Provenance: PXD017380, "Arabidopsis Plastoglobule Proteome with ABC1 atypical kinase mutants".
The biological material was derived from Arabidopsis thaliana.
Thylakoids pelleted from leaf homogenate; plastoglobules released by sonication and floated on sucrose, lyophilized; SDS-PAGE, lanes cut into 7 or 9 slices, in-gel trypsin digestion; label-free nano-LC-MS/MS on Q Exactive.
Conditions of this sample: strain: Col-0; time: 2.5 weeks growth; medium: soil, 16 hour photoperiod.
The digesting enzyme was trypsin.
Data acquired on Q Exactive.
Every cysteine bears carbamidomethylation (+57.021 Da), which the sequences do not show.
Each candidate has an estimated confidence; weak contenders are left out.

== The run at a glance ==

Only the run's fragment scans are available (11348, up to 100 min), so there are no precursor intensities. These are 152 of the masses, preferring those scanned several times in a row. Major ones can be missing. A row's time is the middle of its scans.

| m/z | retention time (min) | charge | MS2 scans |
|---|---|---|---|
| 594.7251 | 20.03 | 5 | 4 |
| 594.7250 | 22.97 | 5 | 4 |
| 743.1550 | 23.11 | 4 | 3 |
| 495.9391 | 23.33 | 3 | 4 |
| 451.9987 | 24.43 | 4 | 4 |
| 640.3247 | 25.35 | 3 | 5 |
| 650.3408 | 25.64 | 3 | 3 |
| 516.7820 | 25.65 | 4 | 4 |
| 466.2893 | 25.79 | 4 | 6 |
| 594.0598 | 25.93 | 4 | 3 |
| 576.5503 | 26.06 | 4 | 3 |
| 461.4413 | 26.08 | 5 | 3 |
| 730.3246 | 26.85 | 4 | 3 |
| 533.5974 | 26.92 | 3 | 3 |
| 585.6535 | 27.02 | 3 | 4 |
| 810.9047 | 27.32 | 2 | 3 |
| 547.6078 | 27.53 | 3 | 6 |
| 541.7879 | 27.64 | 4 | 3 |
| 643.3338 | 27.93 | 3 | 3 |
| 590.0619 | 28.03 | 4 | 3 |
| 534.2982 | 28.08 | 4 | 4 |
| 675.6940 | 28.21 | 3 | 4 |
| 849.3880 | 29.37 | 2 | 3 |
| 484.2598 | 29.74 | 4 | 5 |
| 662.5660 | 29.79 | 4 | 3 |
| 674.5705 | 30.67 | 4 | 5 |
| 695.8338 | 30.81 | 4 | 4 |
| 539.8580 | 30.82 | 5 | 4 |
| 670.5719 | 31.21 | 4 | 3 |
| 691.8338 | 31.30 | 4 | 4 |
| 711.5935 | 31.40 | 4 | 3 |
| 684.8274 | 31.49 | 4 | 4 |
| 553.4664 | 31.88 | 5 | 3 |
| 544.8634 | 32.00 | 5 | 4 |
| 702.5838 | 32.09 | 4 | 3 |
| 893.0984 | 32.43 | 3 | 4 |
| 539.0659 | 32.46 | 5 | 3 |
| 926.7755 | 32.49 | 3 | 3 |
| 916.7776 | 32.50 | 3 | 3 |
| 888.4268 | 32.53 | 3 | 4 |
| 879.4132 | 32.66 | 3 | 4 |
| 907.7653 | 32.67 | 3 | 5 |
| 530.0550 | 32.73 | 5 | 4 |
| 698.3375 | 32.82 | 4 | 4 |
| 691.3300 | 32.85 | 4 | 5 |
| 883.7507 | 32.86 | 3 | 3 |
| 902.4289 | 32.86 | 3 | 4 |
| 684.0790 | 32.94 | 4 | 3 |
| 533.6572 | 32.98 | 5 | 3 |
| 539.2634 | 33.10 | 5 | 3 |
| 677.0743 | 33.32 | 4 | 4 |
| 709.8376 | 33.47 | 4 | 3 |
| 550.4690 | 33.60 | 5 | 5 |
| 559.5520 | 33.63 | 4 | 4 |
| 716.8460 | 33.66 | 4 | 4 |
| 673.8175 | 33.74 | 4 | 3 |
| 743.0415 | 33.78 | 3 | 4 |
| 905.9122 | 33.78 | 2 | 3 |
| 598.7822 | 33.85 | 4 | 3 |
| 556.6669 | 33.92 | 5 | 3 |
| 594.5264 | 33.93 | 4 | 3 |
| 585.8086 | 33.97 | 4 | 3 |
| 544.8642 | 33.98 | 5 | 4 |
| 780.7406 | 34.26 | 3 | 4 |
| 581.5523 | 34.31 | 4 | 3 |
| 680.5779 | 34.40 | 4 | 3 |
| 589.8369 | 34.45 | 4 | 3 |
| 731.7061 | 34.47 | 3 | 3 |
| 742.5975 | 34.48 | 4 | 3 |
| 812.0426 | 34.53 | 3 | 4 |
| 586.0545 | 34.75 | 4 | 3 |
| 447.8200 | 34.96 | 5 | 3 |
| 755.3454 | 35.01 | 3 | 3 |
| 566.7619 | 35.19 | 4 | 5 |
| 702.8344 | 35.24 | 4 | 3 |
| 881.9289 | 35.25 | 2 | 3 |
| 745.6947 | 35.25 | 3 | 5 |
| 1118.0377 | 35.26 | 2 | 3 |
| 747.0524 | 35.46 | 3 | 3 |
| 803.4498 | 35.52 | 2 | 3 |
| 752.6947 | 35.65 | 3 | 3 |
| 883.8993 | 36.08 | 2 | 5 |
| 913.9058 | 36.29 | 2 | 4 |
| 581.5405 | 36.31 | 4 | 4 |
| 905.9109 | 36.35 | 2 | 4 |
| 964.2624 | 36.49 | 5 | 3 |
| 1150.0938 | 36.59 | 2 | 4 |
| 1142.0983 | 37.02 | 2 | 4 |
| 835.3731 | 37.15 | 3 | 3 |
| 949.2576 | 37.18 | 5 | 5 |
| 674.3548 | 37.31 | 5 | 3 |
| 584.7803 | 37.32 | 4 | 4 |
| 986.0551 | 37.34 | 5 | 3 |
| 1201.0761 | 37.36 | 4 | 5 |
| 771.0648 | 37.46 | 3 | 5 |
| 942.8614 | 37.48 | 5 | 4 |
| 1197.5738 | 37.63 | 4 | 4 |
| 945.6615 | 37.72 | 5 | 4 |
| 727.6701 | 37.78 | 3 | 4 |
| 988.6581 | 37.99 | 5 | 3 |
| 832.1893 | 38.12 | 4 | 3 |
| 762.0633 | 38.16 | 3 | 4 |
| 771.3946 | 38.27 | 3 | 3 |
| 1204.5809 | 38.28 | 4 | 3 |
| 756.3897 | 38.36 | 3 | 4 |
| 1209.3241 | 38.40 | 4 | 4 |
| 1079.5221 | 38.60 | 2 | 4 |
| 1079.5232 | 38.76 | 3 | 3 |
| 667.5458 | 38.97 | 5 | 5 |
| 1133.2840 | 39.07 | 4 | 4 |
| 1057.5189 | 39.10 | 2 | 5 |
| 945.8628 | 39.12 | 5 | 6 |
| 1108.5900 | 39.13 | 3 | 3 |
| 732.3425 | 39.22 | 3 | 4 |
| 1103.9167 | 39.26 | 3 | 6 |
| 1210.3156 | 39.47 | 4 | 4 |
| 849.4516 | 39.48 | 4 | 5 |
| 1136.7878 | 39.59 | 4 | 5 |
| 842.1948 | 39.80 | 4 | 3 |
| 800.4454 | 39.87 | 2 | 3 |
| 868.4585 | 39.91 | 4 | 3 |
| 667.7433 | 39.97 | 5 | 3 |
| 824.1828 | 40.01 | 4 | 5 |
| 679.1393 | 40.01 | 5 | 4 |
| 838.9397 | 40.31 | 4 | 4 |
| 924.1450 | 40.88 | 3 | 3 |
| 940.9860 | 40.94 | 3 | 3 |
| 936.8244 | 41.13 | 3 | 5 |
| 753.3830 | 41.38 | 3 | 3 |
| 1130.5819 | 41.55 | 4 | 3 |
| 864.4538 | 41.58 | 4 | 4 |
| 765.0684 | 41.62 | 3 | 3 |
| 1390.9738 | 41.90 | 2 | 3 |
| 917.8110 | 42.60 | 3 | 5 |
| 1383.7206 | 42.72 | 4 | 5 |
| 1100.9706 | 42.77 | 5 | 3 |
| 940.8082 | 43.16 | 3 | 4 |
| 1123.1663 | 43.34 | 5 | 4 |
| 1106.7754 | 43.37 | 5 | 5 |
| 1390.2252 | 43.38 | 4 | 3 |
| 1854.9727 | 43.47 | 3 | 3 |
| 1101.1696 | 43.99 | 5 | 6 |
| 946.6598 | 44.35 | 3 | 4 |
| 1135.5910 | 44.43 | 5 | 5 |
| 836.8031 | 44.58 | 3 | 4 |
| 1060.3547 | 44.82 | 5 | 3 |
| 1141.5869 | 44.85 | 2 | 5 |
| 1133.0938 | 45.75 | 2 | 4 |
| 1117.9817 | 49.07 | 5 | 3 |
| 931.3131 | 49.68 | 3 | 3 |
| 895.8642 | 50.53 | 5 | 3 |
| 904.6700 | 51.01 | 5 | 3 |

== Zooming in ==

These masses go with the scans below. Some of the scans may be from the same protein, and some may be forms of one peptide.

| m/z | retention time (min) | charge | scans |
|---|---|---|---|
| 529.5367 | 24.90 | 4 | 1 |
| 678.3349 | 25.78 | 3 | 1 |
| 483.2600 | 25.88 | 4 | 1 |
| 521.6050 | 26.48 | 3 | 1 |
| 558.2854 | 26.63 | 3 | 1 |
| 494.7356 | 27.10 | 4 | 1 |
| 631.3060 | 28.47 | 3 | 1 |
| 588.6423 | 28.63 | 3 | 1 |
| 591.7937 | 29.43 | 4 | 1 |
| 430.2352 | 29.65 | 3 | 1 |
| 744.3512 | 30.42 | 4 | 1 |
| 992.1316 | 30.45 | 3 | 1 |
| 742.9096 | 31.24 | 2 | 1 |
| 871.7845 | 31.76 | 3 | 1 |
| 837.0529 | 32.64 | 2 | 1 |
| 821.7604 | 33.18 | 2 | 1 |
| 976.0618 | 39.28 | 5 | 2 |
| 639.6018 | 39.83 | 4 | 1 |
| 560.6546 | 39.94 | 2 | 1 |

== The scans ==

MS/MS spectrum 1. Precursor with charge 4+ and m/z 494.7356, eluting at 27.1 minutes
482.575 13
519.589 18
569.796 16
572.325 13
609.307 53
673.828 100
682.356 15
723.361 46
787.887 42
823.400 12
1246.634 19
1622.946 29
ID: SNEAEVESLREEYHQR
Assignment confidence: probable, 90%
Protein: Golgin candidate 5 (GC5, Q0WVL7)
Peak assignments:
- y11^3, 482.575
- y9^2, 609.307
- y10^2, 673.828
- y11^2, 723.361
- y12^2, 787.887
- y13^2, 823.400

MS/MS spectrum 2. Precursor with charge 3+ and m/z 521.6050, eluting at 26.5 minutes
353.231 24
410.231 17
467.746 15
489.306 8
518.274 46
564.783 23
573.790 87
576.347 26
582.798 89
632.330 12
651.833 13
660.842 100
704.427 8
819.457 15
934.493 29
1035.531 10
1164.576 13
ID: ELGVETDDKSALSAK
Assignment confidence: confident, 99%
Protein: Lon protease homolog 1, mitochondrial (LON1, P93655)
Peak assignments:
- y8^2, 410.231
- y9^2, 467.746
- y5, 489.306
- y10^2, 518.274
- y11-H2O^2, 573.790
- y11^2, 582.798
- y12^2, 632.330
- y13-H2O^2, 651.833
- y13^2, 660.842
- y7, 704.427
- y8, 819.457
- y9, 934.493
- y10, 1035.531
- y11, 1164.576

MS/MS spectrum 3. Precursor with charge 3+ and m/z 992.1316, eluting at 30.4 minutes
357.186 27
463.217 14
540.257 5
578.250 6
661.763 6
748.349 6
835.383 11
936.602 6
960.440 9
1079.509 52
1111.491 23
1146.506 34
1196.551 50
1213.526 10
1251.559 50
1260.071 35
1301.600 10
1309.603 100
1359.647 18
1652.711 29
ID: DAAVVQVASSEHKSENNEPFSGLDGGDSK
Assignment confidence: probable, 90%
Protein: SAP domain-containing protein (AXX17_At4g45060, A0A178V0X9)
Peak assignments:
- y5, 463.217
- y11^2, 540.257
- y6, 578.250
- y8, 748.349
- y9, 835.383
- y11, 1079.509
- y22^2, 1146.506
- y24-NH3^2, 1251.559
- y24^2, 1260.071
- y25^2, 1309.603
- y16, 1652.711

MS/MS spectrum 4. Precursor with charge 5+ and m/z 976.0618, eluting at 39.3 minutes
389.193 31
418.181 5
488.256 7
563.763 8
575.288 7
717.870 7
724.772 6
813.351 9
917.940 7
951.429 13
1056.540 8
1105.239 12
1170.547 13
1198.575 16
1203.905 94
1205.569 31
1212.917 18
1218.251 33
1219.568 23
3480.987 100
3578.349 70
ID: no reliable match

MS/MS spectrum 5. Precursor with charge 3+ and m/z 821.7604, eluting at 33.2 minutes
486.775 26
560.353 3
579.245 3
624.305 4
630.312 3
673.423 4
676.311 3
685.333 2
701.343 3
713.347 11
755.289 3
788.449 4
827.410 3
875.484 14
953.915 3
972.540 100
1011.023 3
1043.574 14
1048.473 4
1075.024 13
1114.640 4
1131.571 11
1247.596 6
ID: EFIITTGLPMDDASGSSPNVKRK
Assignment confidence: possible, 60%
Protein: Uncharacterized protein At2g14140 (At2g14140, Q9SI45), if the peptide is right
Peak assignments:
- y9^2, 486.775
- b8, 875.484
- b9, 972.540

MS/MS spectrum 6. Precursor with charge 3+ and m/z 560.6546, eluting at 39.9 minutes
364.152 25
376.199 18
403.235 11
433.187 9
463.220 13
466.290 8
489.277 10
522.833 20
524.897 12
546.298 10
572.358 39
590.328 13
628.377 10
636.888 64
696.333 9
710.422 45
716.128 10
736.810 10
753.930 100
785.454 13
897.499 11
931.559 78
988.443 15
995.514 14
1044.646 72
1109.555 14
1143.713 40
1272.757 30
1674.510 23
ID: ATSFEVISTLRDVLK picked at isotope +1
Assignment confidence: probable, 90%
Protein: Lon protease homolog 1, mitochondrial (LON1, P93655)
Peak assignments:
- internal SFE, 364.152
- internal SFEV, 463.220
- y8^2, 466.290
- y9^2, 522.833
- y10^2, 572.358
- y11-NH3^2, 628.377
- y11^2, 636.888
- y12^2, 710.422
- y13^2, 753.930
- y8, 931.559
- y9, 1044.646
- y10, 1143.713
- y11, 1272.757

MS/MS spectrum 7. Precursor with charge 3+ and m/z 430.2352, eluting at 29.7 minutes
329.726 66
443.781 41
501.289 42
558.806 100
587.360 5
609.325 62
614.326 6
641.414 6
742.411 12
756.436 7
ID: ATDDLDTRLLR
Assignment confidence: confident, 99%
Protein: D-3-phosphoglycerate dehydrogenase 1, chloroplastic (PGDH1, O49485)
Peak assignments:
- y5^2, 329.726
- y7^2, 443.781
- y8^2, 501.289
- y9^2, 558.806
- y10^2, 609.325
- y5-NH3, 641.414
- y6-NH3, 756.436

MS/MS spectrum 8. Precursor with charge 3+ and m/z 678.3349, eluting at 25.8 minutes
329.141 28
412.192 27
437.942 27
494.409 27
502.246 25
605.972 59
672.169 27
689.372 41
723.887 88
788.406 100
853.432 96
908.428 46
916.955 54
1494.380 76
ID: AEQEESERINSATVAAAEK
Assignment confidence: probable, 90%
Protein: SAP domain-containing protein (AXX17_At4g45060, A0A178V0X9)
Peak assignments:
- b3, 329.141
- y7, 689.372
- y14^2, 723.887
- y15^2, 788.406
- y17-NH3^2, 908.428
- y17^2, 916.955

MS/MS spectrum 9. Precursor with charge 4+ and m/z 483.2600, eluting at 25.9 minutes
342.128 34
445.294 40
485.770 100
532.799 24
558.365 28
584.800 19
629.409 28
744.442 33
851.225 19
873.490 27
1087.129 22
ID: LKVM(+15.99)ANADTPEDAIAARK
Assignment confidence: probable, 90%
Protein: Pyruvate, phosphate dikinase 1, chloroplastic (PPDK, O23404)
Peak assignments:
- y4, 445.294
- y9^2, 485.770
- y5, 558.365
- y11-H2O^2, 584.800
- y6, 629.409
- y7, 744.442
- y8, 873.490

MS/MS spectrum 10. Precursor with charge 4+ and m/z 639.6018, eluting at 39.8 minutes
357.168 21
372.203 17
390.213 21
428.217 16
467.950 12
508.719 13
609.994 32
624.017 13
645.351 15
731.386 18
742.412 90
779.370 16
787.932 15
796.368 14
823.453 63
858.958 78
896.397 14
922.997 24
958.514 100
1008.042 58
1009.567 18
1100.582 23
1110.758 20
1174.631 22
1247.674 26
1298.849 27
ID: ALDAGIVAQAALDVFTKEPPAKDSK
Assignment confidence: confident, 99%
Protein: D-3-phosphoglycerate dehydrogenase 1, chloroplastic (PGDH1, O49485)
Peak assignments:
- b5, 428.217
- y6, 645.351
- y13^2, 731.386
- y7, 742.412
- y14^2, 787.932
- y15^2, 823.453
- y16^2, 858.958
- y17^2, 922.997
- y18^2, 958.514
- y19^2, 1008.042
- y10, 1100.582
- y11, 1247.674

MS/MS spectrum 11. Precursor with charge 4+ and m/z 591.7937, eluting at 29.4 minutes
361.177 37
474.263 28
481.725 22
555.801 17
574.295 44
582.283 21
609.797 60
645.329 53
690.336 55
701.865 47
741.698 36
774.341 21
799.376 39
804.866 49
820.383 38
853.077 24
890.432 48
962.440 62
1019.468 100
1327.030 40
ID: AAENRQEYLAAKEEADTLEGR
Assignment confidence: probable, 90%
Protein: Golgin candidate 5 (GC5, Q0WVL7)
Peak assignments:
- y3, 361.177
- y4, 474.263
- b8^2, 481.725
- y11^2, 609.797
- y12^2, 645.329
- y6, 690.336
- y13^2, 701.865
- b7, 799.376
- y8, 890.432
- b8, 962.440
- y9, 1019.468

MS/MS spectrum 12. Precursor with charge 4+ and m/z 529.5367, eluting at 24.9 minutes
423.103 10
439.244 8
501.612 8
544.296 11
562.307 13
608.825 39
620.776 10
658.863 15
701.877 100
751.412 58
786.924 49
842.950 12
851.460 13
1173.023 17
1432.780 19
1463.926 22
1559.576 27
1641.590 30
ID: LATEQAVSVEANKETNVRR
Assignment confidence: probable, 90%
Protein: Golgin candidate 5 (GC5, Q0WVL7)
Peak assignments:
- y11^3, 439.244
- y9^2, 544.296
- y10^2, 608.825
- y12^2, 701.877
- y13^2, 751.412
- y14^2, 786.924

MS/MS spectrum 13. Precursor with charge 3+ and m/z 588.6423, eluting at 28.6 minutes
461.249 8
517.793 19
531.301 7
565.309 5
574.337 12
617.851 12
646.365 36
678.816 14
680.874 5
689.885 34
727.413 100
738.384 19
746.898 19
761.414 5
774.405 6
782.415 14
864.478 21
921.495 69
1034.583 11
ID: EAANSGSLIGHPVENLR
Assignment confidence: confident, 99%
Protein: Elongation factor G-1, mitochondrial (MEFG1, Q9C641) (or a close relative)
Peak assignments:
- y8^2, 461.249
- y9^2, 517.793
- y4, 531.301
- y10^2, 574.337
- y11^2, 617.851
- y12^2, 646.365
- y13-H2O^2, 680.874
- y13^2, 689.885
- y6, 727.413
- y14-NH3^2, 738.384
- y14^2, 746.898
- y15^2, 782.415
- y7, 864.478
- y8, 921.495
- y9, 1034.583

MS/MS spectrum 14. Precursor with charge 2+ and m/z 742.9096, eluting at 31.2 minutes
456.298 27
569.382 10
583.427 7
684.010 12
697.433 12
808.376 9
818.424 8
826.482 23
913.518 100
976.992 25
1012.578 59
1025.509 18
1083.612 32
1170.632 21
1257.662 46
ID: INSSAVSEQLPIAR
Assignment confidence: confident, 99%
Protein: Golgin candidate 5 (GC5, Q0WVL7)
Peak assignments:
- y4, 456.298
- y5, 569.382
- y6, 697.433
- y7, 826.482
- y8, 913.518
- y9, 1012.578
- y10, 1083.612
- y11, 1170.632
- y12, 1257.662

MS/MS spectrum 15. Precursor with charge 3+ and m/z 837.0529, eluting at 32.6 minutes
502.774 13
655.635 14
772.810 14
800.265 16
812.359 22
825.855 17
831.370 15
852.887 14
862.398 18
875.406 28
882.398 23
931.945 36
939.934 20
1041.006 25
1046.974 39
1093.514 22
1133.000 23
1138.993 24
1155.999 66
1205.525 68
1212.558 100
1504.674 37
ID: unidentified

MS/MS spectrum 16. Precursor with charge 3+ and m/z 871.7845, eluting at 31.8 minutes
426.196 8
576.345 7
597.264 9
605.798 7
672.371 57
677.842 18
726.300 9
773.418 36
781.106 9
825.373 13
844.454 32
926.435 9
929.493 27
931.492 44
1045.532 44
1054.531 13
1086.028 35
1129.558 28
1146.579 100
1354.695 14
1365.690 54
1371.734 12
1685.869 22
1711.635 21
ID: WNSNSIKVPEAQITNSATPTTTPR
Assignment confidence: probable, 90%
Protein: SAP domain-containing protein (AXX17_At4g45060, A0A178V0X9)
Peak assignments:
- y6, 672.371
- b12^2, 677.842
- y7, 773.418
- y8, 844.454
- b8, 929.493
- y9, 931.492
- y10, 1045.532
- y11-NH3, 1129.558
- y11, 1146.579
- b12, 1354.695

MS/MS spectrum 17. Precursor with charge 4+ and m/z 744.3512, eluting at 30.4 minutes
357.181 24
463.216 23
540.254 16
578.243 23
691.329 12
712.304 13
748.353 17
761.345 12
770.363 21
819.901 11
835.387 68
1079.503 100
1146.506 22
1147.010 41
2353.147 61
The same neutral mass as scan 3, in a different charge state and at about the same time. The peaks in common include that scan's y5, y6, y8, y9, y11, y11^2 and y22^2.
ID: DAAVVQVASSEHKSENNEPFSGLDGGDSK
Assignment confidence: probable, 90%
Protein: SAP domain-containing protein (AXX17_At4g45060, A0A178V0X9)
Peak assignments:
- b4, 357.181
- y5, 463.216
- y11^2, 540.254
- y6, 578.243
- y7, 691.329
- y8, 748.353
- y9, 835.387
- y11, 1079.503
- y22^2, 1146.506
- y22^2 isotope, 1147.010

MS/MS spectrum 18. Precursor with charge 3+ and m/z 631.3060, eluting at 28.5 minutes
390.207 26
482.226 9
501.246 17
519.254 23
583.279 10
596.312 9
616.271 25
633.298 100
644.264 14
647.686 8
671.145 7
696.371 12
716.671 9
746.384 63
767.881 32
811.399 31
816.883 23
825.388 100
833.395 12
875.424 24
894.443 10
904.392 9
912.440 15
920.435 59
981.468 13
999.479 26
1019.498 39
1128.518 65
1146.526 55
ID: EIDSRLDTSELNESQR
Assignment confidence: probable, 90%
Protein: Golgin candidate 5 (GC5, Q0WVL7)
Peak assignments:
- y3, 390.207
- y4-H2O, 501.246
- y4, 519.254
- b5-H2O, 583.279
- y5-NH3, 616.271
- y5, 633.298
- b6-H2O, 696.371
- y6, 746.384
- y13^2, 767.881
- b7-H2O, 811.399
- y14-NH3^2, 816.883
- y14^2, 825.388
- y7, 875.424
- b8-H2O, 912.440
- b9-H2O, 999.479
- b10-H2O, 1128.518
- b10, 1146.526

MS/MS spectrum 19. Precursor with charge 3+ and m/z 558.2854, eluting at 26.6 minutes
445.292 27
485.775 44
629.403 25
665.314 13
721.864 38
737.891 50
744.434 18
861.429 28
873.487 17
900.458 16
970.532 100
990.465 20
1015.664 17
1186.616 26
Against scan 9, this peptide measures about 257.18 Da lighter. Recurring here: that scan's y4, y6, y7, y8 and y9^2.
ID: VMANADTPEDAIAARK
Assignment confidence: probable, 90%
Protein: Pyruvate, phosphate dikinase 1, chloroplastic (PPDK, O23404)
Peak assignments:
- y4, 445.292
- y9^2, 485.775
- y6, 629.403
- y14^2, 721.864
- y7, 744.434
- y8, 873.487
- y9, 970.532
- y11, 1186.616

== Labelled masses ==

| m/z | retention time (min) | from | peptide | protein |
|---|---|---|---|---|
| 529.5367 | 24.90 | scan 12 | LATEQAVSVEANKETNVRR | GC5 |
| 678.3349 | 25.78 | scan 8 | AEQEESERINSATVAAAEK | SAP domain-containing protein (A0A178V0X9) |
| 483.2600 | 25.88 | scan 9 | LKVM(+15.99)ANADTPEDAIAARK | PPDK |
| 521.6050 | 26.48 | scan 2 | ELGVETDDKSALSAK | LON1 |
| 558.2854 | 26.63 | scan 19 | VMANADTPEDAIAARK | PPDK |
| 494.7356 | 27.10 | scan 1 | SNEAEVESLREEYHQR | GC5 |
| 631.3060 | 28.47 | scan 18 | EIDSRLDTSELNESQR | GC5 |
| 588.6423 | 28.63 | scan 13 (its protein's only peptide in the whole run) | EAANSGSLIGHPVENLR | MEFG1 (or a close relative) (rests on one peptide) |
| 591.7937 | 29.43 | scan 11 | AAENRQEYLAAKEEADTLEGR | GC5 |
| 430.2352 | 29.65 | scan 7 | ATDDLDTRLLR | PGDH1 |
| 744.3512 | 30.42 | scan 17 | DAAVVQVASSEHKSENNEPFSGLDGGDSK | SAP domain-containing protein (A0A178V0X9) |
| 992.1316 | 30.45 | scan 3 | DAAVVQVASSEHKSENNEPFSGLDGGDSK | SAP domain-containing protein (A0A178V0X9) |
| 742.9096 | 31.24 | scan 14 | INSSAVSEQLPIAR | GC5 |
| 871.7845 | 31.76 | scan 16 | WNSNSIKVPEAQITNSATPTTTPR | SAP domain-containing protein (A0A178V0X9) |
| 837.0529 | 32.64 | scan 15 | not assigned | - |
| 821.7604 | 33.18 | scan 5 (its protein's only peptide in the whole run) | EFIITTGLPMDDASGSSPNVKRK (uncertain) | Uncharacterized protein At2g14140 (Q9SI45), if the peptide is right (rests on one peptide) |
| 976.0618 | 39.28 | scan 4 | not assigned | - |
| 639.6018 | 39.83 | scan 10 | ALDAGIVAQAALDVFTKEPPAKDSK | PGDH1 |
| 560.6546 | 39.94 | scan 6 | ATSFEVISTLRDVLK picked at isotope +1 | LON1 |

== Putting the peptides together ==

- Scans 1, 11, 12, 14 and 18: 5 peptides of Golgin candidate 5 (GC5, Q0WVL7). These scans cover residues 108-126, 310-325, 391-406, 708-728 and 777-790 of its 956 residues.
- Scans 2 and 6: 2 peptides of Lon protease homolog 1, mitochondrial (LON1, P93655). These scans cover residues 232-246 and 345-359 of its 940 residues.
- Scans 3, 8, 16 and 17: 3 peptides of SAP domain-containing protein (AXX17_At4g45060, A0A178V0X9). These scans cover residues 50-68, 169-197 and 400-423 of its 635 residues.
- Scans 7 and 10: 2 peptides of D-3-phosphoglycerate dehydrogenase 1, chloroplastic (PGDH1, O49485). These scans cover residues 303-327 and 421-431 of its 603 residues.
- Scans 9 and 19: 2 peptides of Pyruvate, phosphate dikinase 1, chloroplastic (PPDK, O23404). These scans cover residues 624-641 of its 963 residues.